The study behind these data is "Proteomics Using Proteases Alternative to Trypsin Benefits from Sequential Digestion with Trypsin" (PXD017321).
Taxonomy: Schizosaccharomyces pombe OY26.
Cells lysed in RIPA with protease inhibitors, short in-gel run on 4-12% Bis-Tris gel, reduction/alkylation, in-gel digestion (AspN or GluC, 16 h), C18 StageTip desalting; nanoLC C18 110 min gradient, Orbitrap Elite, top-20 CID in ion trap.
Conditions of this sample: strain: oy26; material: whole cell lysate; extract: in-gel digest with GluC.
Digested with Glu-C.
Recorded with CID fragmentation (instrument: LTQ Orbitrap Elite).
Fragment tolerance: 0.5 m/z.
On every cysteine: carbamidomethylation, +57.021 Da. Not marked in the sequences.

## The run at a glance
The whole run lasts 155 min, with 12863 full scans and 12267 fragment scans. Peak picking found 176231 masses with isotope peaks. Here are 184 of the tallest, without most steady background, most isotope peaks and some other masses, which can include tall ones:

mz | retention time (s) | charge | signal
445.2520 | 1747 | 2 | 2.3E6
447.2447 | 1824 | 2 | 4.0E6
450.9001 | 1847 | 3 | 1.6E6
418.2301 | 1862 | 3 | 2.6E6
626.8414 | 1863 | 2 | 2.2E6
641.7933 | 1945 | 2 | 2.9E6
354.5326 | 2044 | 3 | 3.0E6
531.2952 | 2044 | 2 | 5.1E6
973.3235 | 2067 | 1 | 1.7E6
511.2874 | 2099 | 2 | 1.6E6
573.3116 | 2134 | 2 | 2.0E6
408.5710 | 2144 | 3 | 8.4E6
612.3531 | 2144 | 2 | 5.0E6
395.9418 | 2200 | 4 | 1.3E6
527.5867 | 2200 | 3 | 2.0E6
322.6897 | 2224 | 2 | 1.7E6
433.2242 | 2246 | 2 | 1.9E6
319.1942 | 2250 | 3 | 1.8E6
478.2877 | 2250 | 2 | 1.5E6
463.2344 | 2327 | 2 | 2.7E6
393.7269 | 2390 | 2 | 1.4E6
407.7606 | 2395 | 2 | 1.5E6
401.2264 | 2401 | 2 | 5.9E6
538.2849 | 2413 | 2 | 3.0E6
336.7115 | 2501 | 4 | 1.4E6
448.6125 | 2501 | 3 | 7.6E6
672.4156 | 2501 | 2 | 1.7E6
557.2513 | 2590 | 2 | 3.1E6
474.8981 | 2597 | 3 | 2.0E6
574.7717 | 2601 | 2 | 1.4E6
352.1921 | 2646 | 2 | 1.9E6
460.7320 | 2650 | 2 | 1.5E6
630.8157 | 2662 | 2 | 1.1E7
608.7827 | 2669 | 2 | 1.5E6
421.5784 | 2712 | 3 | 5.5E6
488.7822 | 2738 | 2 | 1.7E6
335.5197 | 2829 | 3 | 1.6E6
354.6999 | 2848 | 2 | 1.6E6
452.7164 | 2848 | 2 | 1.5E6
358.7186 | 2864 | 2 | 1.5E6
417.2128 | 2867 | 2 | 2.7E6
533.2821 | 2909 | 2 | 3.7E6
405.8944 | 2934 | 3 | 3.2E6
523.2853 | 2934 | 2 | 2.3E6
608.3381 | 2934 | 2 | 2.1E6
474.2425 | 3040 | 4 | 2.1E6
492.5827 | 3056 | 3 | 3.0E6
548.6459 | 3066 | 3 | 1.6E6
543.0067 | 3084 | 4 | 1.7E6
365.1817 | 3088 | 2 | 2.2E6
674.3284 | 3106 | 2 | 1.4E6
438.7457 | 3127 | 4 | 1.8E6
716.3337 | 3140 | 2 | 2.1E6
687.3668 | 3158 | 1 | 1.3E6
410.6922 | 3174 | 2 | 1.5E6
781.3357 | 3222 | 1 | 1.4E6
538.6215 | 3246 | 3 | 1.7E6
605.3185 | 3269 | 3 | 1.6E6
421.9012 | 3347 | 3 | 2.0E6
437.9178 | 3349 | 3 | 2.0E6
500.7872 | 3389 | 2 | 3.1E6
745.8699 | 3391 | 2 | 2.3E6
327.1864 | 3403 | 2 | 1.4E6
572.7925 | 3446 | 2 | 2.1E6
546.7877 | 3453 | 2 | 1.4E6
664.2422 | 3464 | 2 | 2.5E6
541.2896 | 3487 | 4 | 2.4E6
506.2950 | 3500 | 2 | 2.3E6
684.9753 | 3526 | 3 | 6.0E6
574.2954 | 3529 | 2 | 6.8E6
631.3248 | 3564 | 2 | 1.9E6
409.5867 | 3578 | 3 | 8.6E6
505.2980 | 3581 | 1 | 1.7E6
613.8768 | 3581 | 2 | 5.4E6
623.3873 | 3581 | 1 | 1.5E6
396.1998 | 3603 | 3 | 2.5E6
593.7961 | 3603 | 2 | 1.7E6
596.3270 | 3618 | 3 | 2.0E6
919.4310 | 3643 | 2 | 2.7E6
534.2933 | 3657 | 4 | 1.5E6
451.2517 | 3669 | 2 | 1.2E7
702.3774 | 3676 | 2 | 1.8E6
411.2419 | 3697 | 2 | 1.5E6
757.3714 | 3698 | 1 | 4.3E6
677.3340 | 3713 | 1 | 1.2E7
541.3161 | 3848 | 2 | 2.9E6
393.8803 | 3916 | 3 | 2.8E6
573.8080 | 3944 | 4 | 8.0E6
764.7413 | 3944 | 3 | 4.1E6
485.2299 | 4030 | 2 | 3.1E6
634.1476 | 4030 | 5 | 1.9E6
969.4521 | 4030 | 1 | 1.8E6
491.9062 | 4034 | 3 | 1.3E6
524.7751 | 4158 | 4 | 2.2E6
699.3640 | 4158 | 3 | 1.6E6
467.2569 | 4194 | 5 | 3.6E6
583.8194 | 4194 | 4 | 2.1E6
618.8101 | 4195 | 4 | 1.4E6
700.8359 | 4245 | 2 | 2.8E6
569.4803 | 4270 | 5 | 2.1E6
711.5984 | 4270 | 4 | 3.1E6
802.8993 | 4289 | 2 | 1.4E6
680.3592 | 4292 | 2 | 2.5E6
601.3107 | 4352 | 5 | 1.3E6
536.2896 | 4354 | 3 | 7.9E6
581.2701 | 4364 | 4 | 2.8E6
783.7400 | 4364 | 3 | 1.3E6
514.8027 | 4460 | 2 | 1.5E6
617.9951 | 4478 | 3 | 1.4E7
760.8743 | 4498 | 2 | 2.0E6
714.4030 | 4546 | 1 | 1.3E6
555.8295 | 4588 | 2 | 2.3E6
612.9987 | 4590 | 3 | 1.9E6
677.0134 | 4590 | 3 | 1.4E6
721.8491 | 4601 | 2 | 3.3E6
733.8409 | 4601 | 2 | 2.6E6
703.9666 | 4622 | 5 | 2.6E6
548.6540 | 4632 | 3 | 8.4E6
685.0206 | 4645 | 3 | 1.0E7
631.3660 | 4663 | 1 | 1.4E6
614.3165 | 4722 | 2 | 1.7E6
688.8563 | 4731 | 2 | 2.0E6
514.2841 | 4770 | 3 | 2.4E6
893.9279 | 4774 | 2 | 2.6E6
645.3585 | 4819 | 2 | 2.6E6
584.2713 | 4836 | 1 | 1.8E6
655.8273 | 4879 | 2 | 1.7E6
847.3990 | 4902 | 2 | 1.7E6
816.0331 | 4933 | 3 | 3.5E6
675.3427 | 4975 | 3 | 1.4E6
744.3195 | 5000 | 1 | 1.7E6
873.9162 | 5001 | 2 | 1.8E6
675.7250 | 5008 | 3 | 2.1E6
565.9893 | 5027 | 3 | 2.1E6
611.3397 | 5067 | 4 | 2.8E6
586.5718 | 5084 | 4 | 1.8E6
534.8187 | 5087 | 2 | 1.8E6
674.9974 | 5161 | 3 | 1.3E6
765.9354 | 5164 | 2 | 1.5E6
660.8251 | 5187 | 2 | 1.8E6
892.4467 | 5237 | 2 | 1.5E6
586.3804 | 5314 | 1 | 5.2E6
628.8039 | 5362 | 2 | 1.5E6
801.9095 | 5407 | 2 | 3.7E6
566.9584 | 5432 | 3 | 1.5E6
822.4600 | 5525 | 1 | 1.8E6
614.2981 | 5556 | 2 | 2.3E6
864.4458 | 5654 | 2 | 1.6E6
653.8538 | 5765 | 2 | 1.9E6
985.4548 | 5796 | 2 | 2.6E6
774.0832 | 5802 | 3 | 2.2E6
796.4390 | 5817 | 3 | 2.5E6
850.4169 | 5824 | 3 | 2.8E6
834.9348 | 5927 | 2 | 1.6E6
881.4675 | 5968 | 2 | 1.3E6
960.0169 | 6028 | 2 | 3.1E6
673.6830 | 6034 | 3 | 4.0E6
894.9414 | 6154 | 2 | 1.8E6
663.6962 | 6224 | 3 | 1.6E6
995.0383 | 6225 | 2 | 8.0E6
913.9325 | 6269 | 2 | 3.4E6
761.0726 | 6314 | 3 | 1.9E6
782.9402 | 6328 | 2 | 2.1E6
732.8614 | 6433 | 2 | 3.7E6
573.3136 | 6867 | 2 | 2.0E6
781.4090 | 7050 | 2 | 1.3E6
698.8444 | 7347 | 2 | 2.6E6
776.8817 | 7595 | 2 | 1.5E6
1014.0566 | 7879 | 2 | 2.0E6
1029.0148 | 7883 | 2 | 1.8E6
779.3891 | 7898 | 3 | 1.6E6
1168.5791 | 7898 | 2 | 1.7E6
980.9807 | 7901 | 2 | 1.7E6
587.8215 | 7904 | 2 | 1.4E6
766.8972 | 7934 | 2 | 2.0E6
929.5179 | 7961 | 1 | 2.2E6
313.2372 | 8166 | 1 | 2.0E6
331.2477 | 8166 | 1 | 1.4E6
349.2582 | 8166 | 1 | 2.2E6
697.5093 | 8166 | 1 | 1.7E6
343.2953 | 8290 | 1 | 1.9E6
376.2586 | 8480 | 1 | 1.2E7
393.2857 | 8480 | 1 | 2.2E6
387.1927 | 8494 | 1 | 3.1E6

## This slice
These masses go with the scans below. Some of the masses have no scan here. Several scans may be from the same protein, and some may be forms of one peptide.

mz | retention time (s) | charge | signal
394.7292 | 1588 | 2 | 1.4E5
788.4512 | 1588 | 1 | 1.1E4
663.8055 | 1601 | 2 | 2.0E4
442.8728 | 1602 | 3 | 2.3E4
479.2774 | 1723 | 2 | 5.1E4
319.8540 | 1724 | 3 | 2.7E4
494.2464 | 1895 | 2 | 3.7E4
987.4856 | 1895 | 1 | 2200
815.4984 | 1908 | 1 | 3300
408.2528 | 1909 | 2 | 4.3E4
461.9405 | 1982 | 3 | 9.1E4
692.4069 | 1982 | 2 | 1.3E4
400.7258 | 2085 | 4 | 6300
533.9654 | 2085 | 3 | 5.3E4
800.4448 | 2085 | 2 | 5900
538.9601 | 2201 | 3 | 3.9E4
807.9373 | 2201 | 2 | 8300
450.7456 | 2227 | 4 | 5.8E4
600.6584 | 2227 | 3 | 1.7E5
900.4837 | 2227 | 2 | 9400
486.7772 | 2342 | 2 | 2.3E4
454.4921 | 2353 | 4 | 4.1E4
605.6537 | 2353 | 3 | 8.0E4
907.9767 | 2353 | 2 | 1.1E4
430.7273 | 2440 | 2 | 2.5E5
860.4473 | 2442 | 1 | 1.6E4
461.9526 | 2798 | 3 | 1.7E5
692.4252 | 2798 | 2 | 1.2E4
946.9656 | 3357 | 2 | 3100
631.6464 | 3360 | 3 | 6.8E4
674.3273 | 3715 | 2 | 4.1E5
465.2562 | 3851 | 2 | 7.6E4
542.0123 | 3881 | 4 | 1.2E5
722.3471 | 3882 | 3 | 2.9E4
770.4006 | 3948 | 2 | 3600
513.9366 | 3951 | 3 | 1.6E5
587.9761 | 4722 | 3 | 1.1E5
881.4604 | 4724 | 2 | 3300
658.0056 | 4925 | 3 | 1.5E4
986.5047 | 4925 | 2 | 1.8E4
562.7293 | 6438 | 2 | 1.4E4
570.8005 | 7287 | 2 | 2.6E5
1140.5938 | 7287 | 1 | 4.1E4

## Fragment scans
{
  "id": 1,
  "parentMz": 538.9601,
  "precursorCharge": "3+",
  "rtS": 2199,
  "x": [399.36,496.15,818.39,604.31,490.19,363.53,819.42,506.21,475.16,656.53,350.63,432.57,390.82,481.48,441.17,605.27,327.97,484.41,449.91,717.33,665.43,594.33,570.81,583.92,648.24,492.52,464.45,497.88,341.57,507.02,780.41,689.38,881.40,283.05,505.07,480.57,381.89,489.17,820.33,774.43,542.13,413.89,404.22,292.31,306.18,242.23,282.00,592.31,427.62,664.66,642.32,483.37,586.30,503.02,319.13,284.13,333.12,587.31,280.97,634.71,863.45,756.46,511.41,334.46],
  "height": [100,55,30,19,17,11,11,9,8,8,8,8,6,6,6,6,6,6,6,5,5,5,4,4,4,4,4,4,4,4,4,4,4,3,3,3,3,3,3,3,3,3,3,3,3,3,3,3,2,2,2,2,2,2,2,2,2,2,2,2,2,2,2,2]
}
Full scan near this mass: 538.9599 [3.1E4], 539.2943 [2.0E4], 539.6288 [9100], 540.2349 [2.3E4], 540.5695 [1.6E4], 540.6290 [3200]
Best hit: LRRGQADTLATQRE
Confidence: 0.99
Competing matches: none close
From: Eukaryotic translation initiation factor 3 subunit A (tif32, O74760)
Annotated peaks: 604.31 is y5; 717.33 is y6; 818.39 is y7; 483.37 is b4; 399.36 is b7^2; 506.21 is b9^2; 490.19 is b13^3; 605.27 is y5 M+1; 819.42 is y7 M+1

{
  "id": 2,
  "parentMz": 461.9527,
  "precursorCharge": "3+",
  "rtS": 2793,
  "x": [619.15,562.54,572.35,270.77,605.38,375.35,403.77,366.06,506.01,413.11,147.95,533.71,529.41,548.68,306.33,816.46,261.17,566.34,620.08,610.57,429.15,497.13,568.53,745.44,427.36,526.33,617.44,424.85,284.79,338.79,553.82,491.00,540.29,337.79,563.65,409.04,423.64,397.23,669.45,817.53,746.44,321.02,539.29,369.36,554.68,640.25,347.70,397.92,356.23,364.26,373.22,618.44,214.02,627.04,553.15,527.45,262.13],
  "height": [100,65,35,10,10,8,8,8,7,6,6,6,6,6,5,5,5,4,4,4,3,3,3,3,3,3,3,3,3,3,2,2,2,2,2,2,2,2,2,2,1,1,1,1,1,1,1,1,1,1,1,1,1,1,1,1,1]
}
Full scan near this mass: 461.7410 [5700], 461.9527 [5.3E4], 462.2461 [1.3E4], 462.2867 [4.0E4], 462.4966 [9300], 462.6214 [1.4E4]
Best hit: RKAVIAQRSLLE
Confidence: 0.99
Competing matches: none close
From: Eukaryotic translation initiation factor 3 subunit A (tif32, O74760)
Annotated peaks: 261.17 is y2; 617.44 is y5; 745.44 is y6; 816.46 is y7; 568.53 is b5; 284.79 is b5^2; 562.54 is b10^2; 619.15 is b11^2; 605.38 is y11-18^2; 427.36 is a4; 375.35 is b7-18^2 or b10^3; 618.44 is y5 M+1; 746.44 is y6 M+1; 817.53 is y7 M+1

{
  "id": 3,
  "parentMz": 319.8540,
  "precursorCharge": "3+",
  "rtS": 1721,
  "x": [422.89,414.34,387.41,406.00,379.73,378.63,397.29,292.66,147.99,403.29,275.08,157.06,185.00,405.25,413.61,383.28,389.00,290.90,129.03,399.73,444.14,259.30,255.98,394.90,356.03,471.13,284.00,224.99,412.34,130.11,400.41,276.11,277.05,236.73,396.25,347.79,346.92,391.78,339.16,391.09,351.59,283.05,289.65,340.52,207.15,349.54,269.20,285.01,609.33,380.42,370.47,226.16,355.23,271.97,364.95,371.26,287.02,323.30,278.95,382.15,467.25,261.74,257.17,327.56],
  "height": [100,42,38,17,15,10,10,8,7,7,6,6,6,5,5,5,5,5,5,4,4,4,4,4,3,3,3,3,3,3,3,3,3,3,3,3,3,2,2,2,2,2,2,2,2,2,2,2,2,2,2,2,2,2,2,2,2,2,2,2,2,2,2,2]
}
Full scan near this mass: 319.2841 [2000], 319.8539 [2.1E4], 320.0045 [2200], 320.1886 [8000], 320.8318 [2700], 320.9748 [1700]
Best hit: LANKRVQE
Confidence: 0.98
Competing matches: none close
From: Eukaryotic translation initiation factor 3 subunit A (tif32, O74760)
Annotated peaks: 147.99 is y1; 387.41 is y6^2; 422.89 is y7^2; 406.00 is b7^2; 378.63 is y6-18^2 or y6-17^2

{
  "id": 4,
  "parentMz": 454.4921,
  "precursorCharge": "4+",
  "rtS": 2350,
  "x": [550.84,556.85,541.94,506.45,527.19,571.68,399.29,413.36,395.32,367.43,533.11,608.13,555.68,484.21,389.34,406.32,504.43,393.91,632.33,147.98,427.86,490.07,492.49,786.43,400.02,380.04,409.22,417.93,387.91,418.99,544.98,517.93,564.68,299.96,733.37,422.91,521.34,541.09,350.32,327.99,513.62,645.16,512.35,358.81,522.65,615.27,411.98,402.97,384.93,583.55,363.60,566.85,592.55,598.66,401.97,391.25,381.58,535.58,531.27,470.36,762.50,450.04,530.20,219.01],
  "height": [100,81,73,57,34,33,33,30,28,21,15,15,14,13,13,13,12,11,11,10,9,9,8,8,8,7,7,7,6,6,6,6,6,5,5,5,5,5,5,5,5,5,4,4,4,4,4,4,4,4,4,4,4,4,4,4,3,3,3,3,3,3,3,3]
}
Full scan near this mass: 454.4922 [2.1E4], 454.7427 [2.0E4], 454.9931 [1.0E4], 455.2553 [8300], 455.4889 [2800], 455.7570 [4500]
Against scan 1, the neutral mass is about 200.08 Da heavier. Shared peaks include scan 1's b7^2, b9^2 and b13^3.
Best hit: LRRGQADTLATQREAE
Confidence: 0.99
Competing matches: none close
From: Eukaryotic translation initiation factor 3 subunit A (tif32, O74760)
Annotated peaks: 147.98 is y1; 219.01 is y2; 504.43 is y4; 632.33 is y5; 733.37 is y6; 367.43 is y6^2; 399.29 is b7^2; 506.45 is b9^2; 541.94 is b10^2; 592.55 is b11^2; 395.32 is b11^3; 490.07 is b13^3; 556.85 is b15^3; 786.43 is y7-18; 533.11 is b10-18^2 or b14^3

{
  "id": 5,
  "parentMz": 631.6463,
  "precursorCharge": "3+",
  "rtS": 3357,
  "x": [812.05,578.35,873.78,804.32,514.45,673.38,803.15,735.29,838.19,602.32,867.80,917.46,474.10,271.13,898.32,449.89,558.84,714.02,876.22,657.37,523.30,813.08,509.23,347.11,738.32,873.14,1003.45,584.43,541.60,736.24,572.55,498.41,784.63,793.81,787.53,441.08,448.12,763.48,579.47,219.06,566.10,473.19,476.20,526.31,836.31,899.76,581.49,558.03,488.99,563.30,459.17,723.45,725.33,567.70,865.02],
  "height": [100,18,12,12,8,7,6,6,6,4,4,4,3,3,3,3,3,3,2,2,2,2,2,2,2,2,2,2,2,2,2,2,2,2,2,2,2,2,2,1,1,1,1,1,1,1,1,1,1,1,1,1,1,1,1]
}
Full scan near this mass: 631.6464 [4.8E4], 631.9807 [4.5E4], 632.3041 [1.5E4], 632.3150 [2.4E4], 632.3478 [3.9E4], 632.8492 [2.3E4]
Best hit: AAQPVLKASEYDGDKTAE
Confidence: 0.99
Competing matches: none close
From: Dynein light chain Tctex-type (dlc1, Q9UTS6)
Annotated peaks: 735.29 is y7; 898.32 is y8; 449.89 is y8^2; 514.45 is y9^2; 714.02 is y13^2; 812.05 is y15^2; 876.22 is y16^2; 271.13 is b3; 838.19 is b16^2; 873.78 is b17^2; 578.35 is y16-18^3; 736.24 is y7 M+1

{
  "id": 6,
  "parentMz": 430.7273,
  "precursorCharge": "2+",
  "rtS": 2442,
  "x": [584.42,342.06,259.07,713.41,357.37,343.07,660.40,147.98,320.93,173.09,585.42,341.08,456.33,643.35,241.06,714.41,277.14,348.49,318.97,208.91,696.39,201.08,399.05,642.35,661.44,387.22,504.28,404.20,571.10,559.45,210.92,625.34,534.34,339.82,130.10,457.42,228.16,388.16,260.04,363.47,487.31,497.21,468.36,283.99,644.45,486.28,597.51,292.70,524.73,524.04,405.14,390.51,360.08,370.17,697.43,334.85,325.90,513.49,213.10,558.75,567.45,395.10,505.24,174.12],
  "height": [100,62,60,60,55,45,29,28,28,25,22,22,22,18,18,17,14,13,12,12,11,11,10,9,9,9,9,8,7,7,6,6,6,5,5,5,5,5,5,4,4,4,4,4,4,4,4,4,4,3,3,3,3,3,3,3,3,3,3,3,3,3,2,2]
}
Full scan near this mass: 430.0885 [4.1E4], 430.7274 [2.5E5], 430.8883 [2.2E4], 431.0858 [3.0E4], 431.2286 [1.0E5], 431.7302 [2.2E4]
Best hit: SLRVQEE
Confidence: 0.99
Competing matches: none close
From: Eukaryotic translation initiation factor 3 subunit A (tif32, O74760)
Annotated peaks: 147.98 is y1; 277.14 is y2; 504.28 is y4; 660.40 is y5; 201.08 is b2; 456.33 is b4; 584.42 is b5; 713.41 is b6; 130.10 is y1-18; 486.28 is y4-18; 487.31 is y4-17; 642.35 is y5-18; 643.35 is y5-17; 567.45 is b5-17; 696.39 is b6-17; 173.09 is a2; 357.37 is b3 or b6^2; 387.22 is y3-18 or y6^2; 457.42 is b4 M+1; 505.24 is y4 M+1; 585.42 is b5 M+1; 644.45 is y5-17 M+1; 661.44 is y5 M+1; 697.43 is b6-17 M+1; 714.41 is b6 M+1

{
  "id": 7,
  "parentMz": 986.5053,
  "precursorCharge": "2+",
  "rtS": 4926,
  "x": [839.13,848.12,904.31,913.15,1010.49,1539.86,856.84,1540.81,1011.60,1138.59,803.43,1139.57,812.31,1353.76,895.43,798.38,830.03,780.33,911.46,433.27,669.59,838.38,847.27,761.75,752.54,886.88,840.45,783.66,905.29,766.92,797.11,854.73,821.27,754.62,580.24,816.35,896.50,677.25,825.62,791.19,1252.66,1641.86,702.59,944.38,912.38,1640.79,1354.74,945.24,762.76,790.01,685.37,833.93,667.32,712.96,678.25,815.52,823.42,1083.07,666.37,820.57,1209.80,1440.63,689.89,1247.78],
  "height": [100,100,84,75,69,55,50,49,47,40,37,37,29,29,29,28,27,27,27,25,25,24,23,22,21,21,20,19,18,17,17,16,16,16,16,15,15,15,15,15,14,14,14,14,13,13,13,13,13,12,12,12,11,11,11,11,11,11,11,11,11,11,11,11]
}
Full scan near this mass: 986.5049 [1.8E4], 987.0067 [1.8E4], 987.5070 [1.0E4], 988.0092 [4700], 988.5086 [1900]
Best hit: GLYTYKNAVQNTSVTAIE
Confidence: 0.99
Competing matches: none close
From: Eukaryotic translation initiation factor 3 subunit A (tif32, O74760)
Annotated peaks: 433.27 is y4; 840.45 is b7; 911.46 is b8; 1010.49 is b9; 1138.59 is b10; 1252.66 is b11; 1353.76 is b12; 1440.63 is b13; 1539.86 is b14; 1640.79 is b15; 913.15 is b17^2; 580.24 is b5-18; 823.42 is b7-17; 912.38 is b8 M+1; 1011.60 is b9 M+1; 1139.57 is b10 M+1; 1354.74 is b12 M+1; 1540.81 is b14 M+1; 1641.86 is b15 M+1

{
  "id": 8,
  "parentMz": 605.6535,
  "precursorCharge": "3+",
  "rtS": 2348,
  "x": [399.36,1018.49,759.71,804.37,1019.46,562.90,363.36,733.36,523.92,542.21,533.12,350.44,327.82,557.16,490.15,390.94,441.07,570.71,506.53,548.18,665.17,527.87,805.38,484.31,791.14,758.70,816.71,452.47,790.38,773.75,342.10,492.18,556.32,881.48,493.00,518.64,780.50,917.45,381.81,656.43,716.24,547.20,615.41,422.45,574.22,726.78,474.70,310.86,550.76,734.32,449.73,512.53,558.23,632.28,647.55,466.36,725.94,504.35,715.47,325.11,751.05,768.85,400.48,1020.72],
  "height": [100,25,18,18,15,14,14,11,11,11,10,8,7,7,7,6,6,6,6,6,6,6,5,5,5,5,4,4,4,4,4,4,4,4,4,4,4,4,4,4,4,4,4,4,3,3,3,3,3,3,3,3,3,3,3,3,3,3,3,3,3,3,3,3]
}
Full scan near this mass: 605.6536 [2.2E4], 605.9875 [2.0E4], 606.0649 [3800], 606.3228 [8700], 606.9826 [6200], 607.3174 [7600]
Same neutral mass as scan 4, at another charge and at about the same time. Shared peaks include that scan's b7^2, b10^2, y4, y5 and y6.
Best hit: LRRGQADTLATQREAE
Confidence: 0.99
Competing matches: none close
From: Eukaryotic translation initiation factor 3 subunit A (tif32, O74760)
Annotated peaks: 504.35 is y4; 632.28 is y5; 733.36 is y6; 804.37 is y7; 917.45 is y8; 1018.49 is y9; 399.36 is b7^2; 542.21 is b10^2; 533.12 is b14^3 or b10-18^2; 805.38 is y7 M+1; 1019.46 is y9 M+1

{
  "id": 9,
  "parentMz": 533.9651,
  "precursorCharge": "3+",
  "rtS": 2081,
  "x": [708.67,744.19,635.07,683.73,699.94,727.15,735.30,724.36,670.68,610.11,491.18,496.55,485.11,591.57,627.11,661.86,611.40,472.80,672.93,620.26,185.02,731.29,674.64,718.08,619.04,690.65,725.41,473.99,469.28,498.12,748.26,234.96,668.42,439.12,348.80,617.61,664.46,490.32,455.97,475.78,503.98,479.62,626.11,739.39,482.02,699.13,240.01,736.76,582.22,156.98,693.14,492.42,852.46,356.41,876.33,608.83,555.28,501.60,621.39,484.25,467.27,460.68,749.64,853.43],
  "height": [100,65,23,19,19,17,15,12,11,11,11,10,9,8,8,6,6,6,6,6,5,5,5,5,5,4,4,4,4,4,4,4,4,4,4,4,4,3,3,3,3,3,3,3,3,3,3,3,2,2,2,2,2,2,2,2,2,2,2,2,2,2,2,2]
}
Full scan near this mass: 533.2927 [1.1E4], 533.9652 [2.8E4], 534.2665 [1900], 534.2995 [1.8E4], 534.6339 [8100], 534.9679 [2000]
Best hit: LAAQRALKQKQESE
Confidence: 0.99
Competing matches: none close
From: Eukaryotic translation initiation factor 3 subunit A (tif32, O74760)
Annotated peaks: 234.96 is y2; 620.26 is y5; 748.26 is y6; 876.33 is y7; 608.83 is y10^2; 672.93 is y11^2; 708.67 is y12^2; 744.19 is y13^2; 496.55 is y13^3; 185.02 is b2; 611.40 is b6; 724.36 is b7; 852.46 is b8; 491.18 is b9^2; 683.73 is b12^2; 727.15 is b13^2; 485.11 is b13^3; 610.11 is b11-18^2; 735.30 is y13-17^2 or y13-18^2; 621.39 is y5 M+1; 725.41 is b7 M+1

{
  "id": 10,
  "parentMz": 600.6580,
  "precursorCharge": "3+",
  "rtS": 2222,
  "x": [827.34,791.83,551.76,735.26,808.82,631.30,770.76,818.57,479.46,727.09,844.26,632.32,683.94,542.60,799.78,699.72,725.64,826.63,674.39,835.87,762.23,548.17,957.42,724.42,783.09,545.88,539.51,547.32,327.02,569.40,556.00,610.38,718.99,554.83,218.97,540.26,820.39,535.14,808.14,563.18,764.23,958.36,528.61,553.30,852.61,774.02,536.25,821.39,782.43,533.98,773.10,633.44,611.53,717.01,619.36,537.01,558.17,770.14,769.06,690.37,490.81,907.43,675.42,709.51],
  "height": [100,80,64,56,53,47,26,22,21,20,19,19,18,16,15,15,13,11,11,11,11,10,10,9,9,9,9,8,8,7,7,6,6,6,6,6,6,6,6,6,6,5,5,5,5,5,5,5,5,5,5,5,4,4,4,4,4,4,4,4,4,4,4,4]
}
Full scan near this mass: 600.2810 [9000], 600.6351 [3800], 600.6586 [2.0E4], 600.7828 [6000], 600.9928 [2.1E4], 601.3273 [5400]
Against scan 9, this peptide measures about 200.08 Da heavier. The peaks in common include scan 9's b7, b8, b9^2 and b13^2. Moved by the same mass, divided by the ion's charge: scan 9's b13^3 to 551.76 (b15^3 here), y5 to 820.39 (y7 here), y11^2 to 773.10 (y13^2 here), y12^2 to 808.82 (y14^2 here), y13^2 to 844.26 (y15^2 here).
Best hit: LAAQRALKQKQESEAE
Confidence: 0.99
Competing matches: none close
From: Eukaryotic translation initiation factor 3 subunit A (tif32, O74760)
Annotated peaks: 218.97 is y2; 820.39 is y7; 631.30 is y11^2; 773.10 is y13^2; 808.82 is y14^2; 844.26 is y15^2; 540.26 is b5; 724.42 is b7; 852.61 is b8; 490.81 is b9^2; 554.83 is b10^2; 727.09 is b13^2; 791.83 is b14^2; 827.34 is b15^2; 551.76 is b15^3; 545.88 is b10-18^2 or b15-18^3; 674.39 is b12-18^2 or y6-18

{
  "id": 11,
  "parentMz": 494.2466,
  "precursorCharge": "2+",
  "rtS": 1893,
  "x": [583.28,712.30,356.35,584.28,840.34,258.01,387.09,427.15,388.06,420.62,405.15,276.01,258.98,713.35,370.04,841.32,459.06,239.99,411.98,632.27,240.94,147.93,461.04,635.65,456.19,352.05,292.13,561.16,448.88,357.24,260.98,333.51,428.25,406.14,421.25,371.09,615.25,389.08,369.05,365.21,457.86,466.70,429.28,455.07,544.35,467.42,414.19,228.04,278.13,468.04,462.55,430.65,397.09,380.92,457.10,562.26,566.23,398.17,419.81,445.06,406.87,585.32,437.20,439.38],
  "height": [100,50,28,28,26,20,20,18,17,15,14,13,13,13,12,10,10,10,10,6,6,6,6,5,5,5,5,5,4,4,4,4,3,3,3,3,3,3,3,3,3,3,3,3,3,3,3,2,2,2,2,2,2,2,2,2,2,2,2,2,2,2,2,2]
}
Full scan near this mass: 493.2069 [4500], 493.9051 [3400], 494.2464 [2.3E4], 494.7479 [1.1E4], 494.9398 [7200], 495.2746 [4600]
Best hit: RAQAGVEQE
Confidence: 0.99
Competing matches: none close
From: Eukaryotic translation initiation factor 3 subunit A (tif32, O74760)
Annotated peaks: 147.93 is y1; 276.01 is y2; 405.15 is y3; 561.16 is y5; 632.27 is y6; 228.04 is b2; 427.15 is b4; 583.28 is b6; 712.30 is b7; 840.34 is b8; 420.62 is b8^2; 258.01 is y2-18; 387.09 is y3-18; 615.25 is y6-17; 566.23 is b6-17; 456.19 is a5; 406.14 is y3 M+1; 428.25 is b4 M+1; 562.26 is y5 M+1; 584.28 is b6 M+1; 713.35 is b7 M+1; 841.32 is b8 M+1

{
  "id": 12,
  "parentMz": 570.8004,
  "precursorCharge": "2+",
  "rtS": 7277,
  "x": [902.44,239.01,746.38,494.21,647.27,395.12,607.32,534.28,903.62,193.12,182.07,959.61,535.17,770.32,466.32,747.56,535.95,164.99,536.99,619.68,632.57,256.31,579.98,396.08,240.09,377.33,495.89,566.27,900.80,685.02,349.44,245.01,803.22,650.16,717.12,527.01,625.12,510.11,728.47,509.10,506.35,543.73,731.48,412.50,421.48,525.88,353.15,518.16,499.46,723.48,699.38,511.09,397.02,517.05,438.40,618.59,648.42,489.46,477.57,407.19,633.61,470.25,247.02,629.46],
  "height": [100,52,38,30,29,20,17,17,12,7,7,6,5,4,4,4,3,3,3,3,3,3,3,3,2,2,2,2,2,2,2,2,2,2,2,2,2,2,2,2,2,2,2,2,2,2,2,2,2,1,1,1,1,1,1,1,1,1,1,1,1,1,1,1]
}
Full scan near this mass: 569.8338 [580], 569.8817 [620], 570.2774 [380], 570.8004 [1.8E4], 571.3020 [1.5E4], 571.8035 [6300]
Best hit: ALADYLVGVGY
Confidence: 0.99
Competing matches: none close
From: Profilin (cdc3, P39825)
Annotated peaks: 182.07 is y1; 239.01 is y2; 395.12 is y4; 494.21 is y5; 607.32 is y6; 770.32 is y7; 534.28 is b5; 647.27 is b6; 746.38 is b7; 902.44 is b9; 959.61 is b10; 164.99 is y1-17; 396.08 is y4 M+1; 535.17 is b5 M+1; 648.42 is b6 M+1; 747.56 is b7 M+1; 903.62 is b9 M+1

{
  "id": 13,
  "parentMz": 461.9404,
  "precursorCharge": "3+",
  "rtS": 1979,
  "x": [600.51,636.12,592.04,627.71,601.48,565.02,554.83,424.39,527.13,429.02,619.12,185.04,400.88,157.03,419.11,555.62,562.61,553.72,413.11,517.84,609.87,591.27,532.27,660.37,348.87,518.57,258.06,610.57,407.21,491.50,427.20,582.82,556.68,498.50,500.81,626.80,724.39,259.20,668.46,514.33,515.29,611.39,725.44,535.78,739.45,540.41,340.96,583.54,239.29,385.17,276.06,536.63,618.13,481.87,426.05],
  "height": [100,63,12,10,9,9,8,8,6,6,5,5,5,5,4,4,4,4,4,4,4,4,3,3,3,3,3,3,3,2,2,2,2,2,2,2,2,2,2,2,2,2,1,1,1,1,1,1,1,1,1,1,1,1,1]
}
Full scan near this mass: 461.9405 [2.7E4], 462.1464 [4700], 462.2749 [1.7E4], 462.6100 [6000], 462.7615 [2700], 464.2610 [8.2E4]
Against scan 9, the neutral mass is about 216.07 Da lighter. The peaks in common include scan 9's b2 and b7. Shifted by that mass, divided by the ion's charge: scan 9's b13^2 to 619.12 (b11^2 here), y6 to 532.27 (y4 here), y7 to 660.37 (y5 here), y10^2 to 500.81 (y8^2 here), y11^2 to 565.02 (y9^2 here).
Best hit: LAAQRALKQKQE
Confidence: 0.99
Competing matches: none close
From: Eukaryotic translation initiation factor 3 subunit A (tif32, O74760)
Annotated peaks: 532.27 is y4; 660.37 is y5; 500.81 is y8^2; 565.02 is y9^2; 600.51 is y10^2; 636.12 is y11^2; 185.04 is b2; 724.39 is b7; 554.83 is b10^2; 619.12 is b11^2; 258.06 is y2-18; 627.71 is y11-17^2; 157.03 is a2

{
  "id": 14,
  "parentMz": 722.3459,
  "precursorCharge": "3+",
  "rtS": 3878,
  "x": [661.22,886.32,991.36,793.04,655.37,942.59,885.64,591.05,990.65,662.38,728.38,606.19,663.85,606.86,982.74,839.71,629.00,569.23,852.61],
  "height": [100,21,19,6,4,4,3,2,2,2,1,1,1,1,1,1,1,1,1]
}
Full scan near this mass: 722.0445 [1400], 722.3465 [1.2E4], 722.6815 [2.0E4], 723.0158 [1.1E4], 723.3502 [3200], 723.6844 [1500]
Best hit: AIPLWEEDAKQQAEHDRE
Confidence: 0.90
Competing matches: none close
From: Eukaryotic translation initiation factor 3 subunit A (tif32, O74760)
Annotated peaks: 793.04 is y13^2; 886.32 is y14^2; 591.05 is y14^3; 942.59 is y15^2; 991.36 is y16^2; 661.22 is y16^3

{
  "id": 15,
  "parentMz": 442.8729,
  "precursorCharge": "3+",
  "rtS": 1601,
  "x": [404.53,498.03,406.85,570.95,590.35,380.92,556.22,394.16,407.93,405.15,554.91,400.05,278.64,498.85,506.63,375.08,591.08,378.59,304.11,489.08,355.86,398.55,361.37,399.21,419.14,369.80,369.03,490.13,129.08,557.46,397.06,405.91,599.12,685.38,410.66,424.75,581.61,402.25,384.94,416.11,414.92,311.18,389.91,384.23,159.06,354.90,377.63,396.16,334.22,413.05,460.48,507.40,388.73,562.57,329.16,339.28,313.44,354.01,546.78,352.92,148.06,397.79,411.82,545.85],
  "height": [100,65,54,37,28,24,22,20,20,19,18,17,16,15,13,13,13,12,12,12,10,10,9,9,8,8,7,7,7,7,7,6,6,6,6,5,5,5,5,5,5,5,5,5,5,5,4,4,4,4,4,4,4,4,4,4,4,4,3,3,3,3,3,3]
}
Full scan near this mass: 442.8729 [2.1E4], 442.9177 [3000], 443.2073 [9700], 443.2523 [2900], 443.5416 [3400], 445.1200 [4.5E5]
Best hit: DAKQQAEHDRE
Confidence: 0.99
Competing matches: none close
From: Eukaryotic translation initiation factor 3 subunit A (tif32, O74760)
Annotated peaks: 148.06 is y1; 304.11 is y2; 419.14 is y3; 556.22 is y4; 278.64 is y4^2; 685.38 is y5; 378.59 is y6^2; 506.63 is y8^2; 570.95 is y9^2; 380.92 is y9^3; 404.53 is y10^3; 590.35 is b10^2; 394.16 is b10^3; 159.06 is a2

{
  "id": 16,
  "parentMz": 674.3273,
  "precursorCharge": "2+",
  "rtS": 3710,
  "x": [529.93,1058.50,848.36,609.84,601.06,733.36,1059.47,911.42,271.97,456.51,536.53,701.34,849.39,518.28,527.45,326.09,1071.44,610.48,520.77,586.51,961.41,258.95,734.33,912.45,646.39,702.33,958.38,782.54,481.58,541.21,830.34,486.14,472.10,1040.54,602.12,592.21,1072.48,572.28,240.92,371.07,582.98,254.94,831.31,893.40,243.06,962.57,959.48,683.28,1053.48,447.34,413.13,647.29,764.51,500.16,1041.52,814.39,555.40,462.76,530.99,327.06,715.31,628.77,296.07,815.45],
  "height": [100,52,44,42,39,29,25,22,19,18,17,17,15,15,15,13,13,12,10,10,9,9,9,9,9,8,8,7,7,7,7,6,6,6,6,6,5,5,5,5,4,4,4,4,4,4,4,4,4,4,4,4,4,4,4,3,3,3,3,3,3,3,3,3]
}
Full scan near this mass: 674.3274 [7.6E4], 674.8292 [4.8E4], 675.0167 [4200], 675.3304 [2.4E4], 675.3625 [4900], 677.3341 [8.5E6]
Best hit: [+42.0106]-SCPIDSKKLEE
Confidence: 0.99
Competing matches: none close
From: Dynein light chain Tctex-type (dlc1, Q9UTS6)
Annotated peaks: 518.28 is y4; 646.39 is y5; 733.36 is y6; 848.36 is y7; 961.41 is y8; 1058.50 is y9; 529.93 is y9^2; 609.84 is y10^2; 958.38 is b8; 1071.44 is b9; 258.95 is y2-18; 715.31 is y6-18; 1040.54 is y9-18; 520.77 is y9-18^2; 271.97 is b2-18; 1053.48 is b9-18; 601.06 is b10^2 or y10-18^2; 647.29 is y5 M+1; 734.33 is y6 M+1; 849.39 is y7 M+1; 959.48 is b8 M+1; 962.57 is y8 M+1; 1059.47 is y9 M+1; 1072.48 is b9 M+1

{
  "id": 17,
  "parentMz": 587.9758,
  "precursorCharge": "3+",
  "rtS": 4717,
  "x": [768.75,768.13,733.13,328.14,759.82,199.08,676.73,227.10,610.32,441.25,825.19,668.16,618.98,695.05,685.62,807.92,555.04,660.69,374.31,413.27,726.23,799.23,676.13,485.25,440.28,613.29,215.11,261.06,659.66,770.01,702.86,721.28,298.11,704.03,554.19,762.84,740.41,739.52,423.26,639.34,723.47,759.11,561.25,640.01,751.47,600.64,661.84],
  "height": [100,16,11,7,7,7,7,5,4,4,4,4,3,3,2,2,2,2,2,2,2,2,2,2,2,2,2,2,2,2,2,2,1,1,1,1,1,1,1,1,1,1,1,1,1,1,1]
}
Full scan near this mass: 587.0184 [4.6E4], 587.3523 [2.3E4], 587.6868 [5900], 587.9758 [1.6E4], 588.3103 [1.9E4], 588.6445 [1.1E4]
Best hit: LIALDQHSSALQSLHE
Confidence: 0.99
Competing matches: none close
From: Eukaryotic translation initiation factor 3 subunit A (tif32, O74760)
Annotated peaks: 726.23 is y6; 555.04 is y10^2; 618.98 is y11^2; 733.13 is y13^2; 768.75 is y14^2; 825.19 is y15^2; 227.10 is b2; 807.92 is b15^2; 199.08 is a2

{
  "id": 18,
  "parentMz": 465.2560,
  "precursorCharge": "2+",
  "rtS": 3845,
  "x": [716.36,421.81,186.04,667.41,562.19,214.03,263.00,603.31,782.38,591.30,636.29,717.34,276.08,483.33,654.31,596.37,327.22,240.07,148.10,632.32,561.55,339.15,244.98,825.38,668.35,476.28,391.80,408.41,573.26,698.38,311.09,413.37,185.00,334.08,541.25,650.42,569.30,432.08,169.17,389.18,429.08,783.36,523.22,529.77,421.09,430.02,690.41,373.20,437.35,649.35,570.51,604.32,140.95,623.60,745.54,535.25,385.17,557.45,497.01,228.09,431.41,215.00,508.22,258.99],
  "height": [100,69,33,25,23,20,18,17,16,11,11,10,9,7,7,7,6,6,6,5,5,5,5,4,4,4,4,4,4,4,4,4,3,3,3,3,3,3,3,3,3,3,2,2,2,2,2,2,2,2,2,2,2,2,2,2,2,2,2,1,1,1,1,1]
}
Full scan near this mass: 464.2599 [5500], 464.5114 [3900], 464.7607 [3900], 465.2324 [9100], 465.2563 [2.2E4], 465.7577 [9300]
Best hit: NVLRLADE
Confidence: 0.99
Competing matches: none close
From: Eukaryotic translation initiation factor 3 subunit A (tif32, O74760)
Annotated peaks: 148.10 is y1; 263.00 is y2; 334.08 is y3; 603.31 is y5; 716.36 is y6; 214.03 is b2; 327.22 is b3; 483.33 is b4; 596.37 is b5; 667.41 is b6; 782.38 is b7; 244.98 is y2-18; 429.08 is y4-18; 698.38 is y6-18; 649.35 is b6-18; 650.42 is b6-17; 186.04 is a2; 604.32 is y5 M+1; 668.35 is b6 M+1; 717.34 is y6 M+1; 783.36 is b7 M+1

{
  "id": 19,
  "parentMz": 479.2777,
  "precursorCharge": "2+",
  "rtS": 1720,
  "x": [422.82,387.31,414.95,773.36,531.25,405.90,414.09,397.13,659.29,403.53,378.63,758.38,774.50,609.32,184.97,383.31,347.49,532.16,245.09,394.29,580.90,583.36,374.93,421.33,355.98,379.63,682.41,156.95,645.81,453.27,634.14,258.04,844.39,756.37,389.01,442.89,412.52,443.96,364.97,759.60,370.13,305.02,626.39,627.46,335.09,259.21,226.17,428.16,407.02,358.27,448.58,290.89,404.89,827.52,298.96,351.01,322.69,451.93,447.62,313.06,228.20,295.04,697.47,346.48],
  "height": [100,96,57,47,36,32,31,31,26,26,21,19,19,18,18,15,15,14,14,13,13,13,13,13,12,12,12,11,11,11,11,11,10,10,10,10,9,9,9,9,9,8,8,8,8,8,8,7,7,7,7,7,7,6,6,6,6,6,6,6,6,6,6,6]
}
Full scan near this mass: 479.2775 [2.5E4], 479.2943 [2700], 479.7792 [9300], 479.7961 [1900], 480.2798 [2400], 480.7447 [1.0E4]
The same neutral mass as scan 3, in a different charge state and at about the same time. The peaks in common include scan 3's b7^2, y6^2 and y7^2.
Best hit: LANKRVQE
Confidence: 0.90
Competing matches: IANQRVKE (confidence 0.10)
From: Eukaryotic translation initiation factor 3 subunit A (tif32, O74760)
Annotated peaks, assuming the first: 531.25 is y4; 659.29 is y5; 773.36 is y6; 387.31 is y6^2; 844.39 is y7; 422.82 is y7^2; 184.97 is b2; 298.96 is b3; 583.36 is b5; 682.41 is b6; 405.90 is b7^2; 258.04 is y2-18; 756.37 is y6-17; 532.16 is y4 M+1; 774.50 is y6 M+1

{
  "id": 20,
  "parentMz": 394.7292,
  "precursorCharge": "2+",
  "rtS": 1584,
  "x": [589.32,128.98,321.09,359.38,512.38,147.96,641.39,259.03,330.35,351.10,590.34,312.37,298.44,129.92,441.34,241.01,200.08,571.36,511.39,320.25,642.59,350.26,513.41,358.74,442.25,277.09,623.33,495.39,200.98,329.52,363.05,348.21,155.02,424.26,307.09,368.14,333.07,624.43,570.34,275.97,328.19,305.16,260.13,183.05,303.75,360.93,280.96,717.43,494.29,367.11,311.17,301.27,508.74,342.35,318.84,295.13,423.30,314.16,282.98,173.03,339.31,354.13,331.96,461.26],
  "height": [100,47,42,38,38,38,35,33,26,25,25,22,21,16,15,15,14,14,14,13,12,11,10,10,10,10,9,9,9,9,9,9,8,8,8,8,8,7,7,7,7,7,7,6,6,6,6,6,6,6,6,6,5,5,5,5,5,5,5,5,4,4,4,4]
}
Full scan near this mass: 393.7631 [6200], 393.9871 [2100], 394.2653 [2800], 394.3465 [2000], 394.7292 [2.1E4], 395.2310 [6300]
Best hit: AKKLAEE
Confidence: 0.95
Competing matches: none close
From: Eukaryotic translation initiation factor 3 subunit A (tif32, O74760) (or a close relative)
Annotated peaks: 147.96 is y1; 277.09 is y2; 348.21 is y3; 461.26 is y4; 589.32 is y5; 295.13 is y5^2; 717.43 is y6; 359.38 is y6^2; 200.08 is b2; 328.19 is b3; 441.34 is b4; 512.38 is b5; 641.39 is b6; 183.05 is b2-17; 311.17 is b3-17; 423.30 is b4-18; 424.26 is b4-17; 494.29 is b5-18; 495.39 is b5-17; 623.33 is b6-18; 513.41 is b5 M+1; 590.34 is y5 M+1

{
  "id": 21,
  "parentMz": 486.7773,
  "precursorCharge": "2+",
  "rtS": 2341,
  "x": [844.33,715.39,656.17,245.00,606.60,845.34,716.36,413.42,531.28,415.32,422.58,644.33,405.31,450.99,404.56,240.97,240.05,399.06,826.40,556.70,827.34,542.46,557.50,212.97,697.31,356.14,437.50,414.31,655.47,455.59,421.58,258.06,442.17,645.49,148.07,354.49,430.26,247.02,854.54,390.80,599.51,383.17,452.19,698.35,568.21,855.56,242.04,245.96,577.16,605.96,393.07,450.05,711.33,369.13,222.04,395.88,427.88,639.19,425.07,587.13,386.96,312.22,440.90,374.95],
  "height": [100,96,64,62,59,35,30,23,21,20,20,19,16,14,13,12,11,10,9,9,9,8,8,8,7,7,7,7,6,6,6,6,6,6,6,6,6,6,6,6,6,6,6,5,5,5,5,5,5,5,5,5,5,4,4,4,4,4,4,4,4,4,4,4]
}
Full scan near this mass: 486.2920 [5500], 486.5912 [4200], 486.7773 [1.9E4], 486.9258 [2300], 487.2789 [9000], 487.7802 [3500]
Best hit: KEAIRINE
Confidence: 0.99
Competing matches: none close
From: Eukaryotic translation initiation factor 3 subunit A (tif32, O74760)
Annotated peaks: 148.07 is y1; 531.28 is y4; 644.33 is y5; 715.39 is y6; 844.33 is y7; 422.58 is y7^2; 258.06 is b2; 442.17 is b4; 711.33 is b6; 413.42 is b7^2; 697.31 is y6-18; 826.40 is y7-18; 240.05 is b2-18; 240.97 is b2-17; 312.22 is b3-17; 645.49 is y5 M+1; 716.36 is y6 M+1; 845.34 is y7 M+1

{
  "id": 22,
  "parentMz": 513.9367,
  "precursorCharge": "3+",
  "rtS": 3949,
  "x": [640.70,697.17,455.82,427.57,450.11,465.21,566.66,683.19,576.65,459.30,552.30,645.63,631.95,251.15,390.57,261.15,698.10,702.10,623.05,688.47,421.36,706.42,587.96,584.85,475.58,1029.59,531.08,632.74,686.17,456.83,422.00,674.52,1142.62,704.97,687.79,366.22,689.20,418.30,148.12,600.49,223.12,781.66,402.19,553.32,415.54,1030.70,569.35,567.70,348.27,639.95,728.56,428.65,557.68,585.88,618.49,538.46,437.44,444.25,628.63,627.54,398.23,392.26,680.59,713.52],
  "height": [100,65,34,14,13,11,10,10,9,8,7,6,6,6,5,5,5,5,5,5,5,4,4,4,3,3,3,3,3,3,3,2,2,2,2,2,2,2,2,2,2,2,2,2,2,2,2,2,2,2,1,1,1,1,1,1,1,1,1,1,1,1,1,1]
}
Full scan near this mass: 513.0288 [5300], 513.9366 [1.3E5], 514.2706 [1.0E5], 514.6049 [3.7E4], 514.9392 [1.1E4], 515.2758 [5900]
Best hit: HLDADKLRAMQIE
Confidence: 0.99
Competing matches: none close
From: Eukaryotic translation initiation factor 3 subunit A (tif32, O74760)
Annotated peaks: 148.12 is y1; 261.15 is y2; 587.96 is y10^2; 645.63 is y11^2; 702.10 is y12^2; 251.15 is b2; 366.22 is b3; 475.58 is b8^2; 576.65 is b10^2; 640.70 is b11^2; 427.57 is b11^3; 697.17 is b12^2; 465.21 is b12^3; 459.30 is b12-18^3 or b12-17^3

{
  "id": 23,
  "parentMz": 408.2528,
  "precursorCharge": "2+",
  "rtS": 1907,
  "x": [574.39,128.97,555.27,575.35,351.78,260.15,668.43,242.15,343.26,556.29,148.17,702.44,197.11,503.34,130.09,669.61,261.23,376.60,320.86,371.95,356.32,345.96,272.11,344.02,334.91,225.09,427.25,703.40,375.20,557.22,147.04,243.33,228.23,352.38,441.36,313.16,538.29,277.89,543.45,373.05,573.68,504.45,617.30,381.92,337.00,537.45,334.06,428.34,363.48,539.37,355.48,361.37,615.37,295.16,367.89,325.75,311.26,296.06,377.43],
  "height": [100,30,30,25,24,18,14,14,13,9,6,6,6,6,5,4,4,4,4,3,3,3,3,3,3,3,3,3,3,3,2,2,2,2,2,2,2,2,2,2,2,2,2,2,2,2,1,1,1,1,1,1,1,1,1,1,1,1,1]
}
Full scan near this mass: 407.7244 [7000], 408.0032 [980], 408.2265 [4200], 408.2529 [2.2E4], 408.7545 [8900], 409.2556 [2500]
Best hit: LKAKGGLE
Confidence: 0.85
Competing matches: IKAQDLK (confidence 0.10)
From: Eukaryotic translation initiation factor 3 subunit A (tif32, O74760)
Annotated peaks, assuming the first: 148.17 is y1; 375.20 is y4; 503.34 is y5; 574.39 is y6; 702.44 is y7; 351.78 is y7^2; 242.15 is b2; 313.16 is b3; 441.36 is b4; 555.27 is b6; 668.43 is b7; 225.09 is b2-17; 538.29 is b6-17; 504.45 is y5 M+1; 556.29 is b6 M+1; 575.35 is y6 M+1; 669.61 is b7 M+1; 703.40 is y7 M+1

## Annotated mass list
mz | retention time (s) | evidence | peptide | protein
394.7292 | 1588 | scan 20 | AKKLAEE | tif32 (or a close relative)
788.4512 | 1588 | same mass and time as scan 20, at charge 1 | AKKLAEE | tif32 (or a close relative)
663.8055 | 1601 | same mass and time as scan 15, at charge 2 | DAKQQAEHDRE | tif32
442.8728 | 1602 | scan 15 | DAKQQAEHDRE | tif32
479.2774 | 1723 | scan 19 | LANKRVQE | tif32
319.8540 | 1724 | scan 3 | LANKRVQE | tif32
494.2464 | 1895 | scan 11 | RAQAGVEQE | tif32
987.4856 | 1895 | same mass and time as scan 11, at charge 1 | RAQAGVEQE | tif32
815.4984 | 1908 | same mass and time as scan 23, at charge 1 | LKAKGGLE | tif32
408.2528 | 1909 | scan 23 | LKAKGGLE | tif32
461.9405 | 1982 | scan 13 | LAAQRALKQKQE | tif32
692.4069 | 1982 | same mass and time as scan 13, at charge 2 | LAAQRALKQKQE | tif32
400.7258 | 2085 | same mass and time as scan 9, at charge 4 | LAAQRALKQKQESE | tif32
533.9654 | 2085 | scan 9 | LAAQRALKQKQESE | tif32
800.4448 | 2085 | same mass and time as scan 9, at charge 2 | LAAQRALKQKQESE | tif32
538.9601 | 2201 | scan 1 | LRRGQADTLATQRE | tif32
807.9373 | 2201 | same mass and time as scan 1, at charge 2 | LRRGQADTLATQRE | tif32
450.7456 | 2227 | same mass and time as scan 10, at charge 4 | LAAQRALKQKQESEAE | tif32
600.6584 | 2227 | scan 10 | LAAQRALKQKQESEAE | tif32
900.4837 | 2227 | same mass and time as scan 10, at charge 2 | LAAQRALKQKQESEAE | tif32
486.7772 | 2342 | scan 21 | KEAIRINE | tif32
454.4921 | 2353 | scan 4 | LRRGQADTLATQREAE | tif32
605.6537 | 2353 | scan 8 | LRRGQADTLATQREAE | tif32
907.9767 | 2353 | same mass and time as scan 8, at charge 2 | LRRGQADTLATQREAE | tif32
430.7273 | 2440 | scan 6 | SLRVQEE | tif32
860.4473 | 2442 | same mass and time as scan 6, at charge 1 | SLRVQEE | tif32
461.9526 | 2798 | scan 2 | RKAVIAQRSLLE | tif32
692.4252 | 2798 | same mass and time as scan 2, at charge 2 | RKAVIAQRSLLE | tif32
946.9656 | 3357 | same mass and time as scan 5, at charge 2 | AAQPVLKASEYDGDKTAE | dlc1
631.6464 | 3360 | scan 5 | AAQPVLKASEYDGDKTAE | dlc1
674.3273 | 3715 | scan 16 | [+42.0106]-SCPIDSKKLEE | dlc1
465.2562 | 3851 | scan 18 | NVLRLADE | tif32
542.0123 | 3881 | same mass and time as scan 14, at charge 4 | AIPLWEEDAKQQAEHDRE | tif32
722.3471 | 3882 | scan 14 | AIPLWEEDAKQQAEHDRE | tif32
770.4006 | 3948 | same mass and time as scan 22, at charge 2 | HLDADKLRAMQIE | tif32
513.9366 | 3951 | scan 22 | HLDADKLRAMQIE | tif32
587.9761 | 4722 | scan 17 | LIALDQHSSALQSLHE | tif32
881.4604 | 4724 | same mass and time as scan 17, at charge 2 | LIALDQHSSALQSLHE | tif32
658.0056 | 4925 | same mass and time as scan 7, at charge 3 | GLYTYKNAVQNTSVTAIE | tif32
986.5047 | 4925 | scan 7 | GLYTYKNAVQNTSVTAIE | tif32
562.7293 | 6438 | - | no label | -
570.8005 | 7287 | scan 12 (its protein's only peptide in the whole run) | ALADYLVGVGY | cdc3 (rests on one peptide)
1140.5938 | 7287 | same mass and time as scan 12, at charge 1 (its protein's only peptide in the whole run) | ALADYLVGVGY | cdc3 (rests on one peptide)

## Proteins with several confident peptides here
- Scans 1, 2, 3, 4, 6, 7, 8, 9, 10, 11, 13, 14, 15, 17, 18, 19, 20, 21, 22 and 23: 18 peptides of Eukaryotic translation initiation factor 3 subunit A (tif32, O74760). These scans cover residues 10-33, 71-88, 97-104, 548-607, 620-642, 650-662 and 693-710 of its 932 residues. 1 of the peptides could also come from a close relative.
- Scans 5 and 16: 2 peptides of Dynein light chain Tctex-type (dlc1, Q9UTS6). These scans cover residues 2-12 and 17-34 of its 111 residues.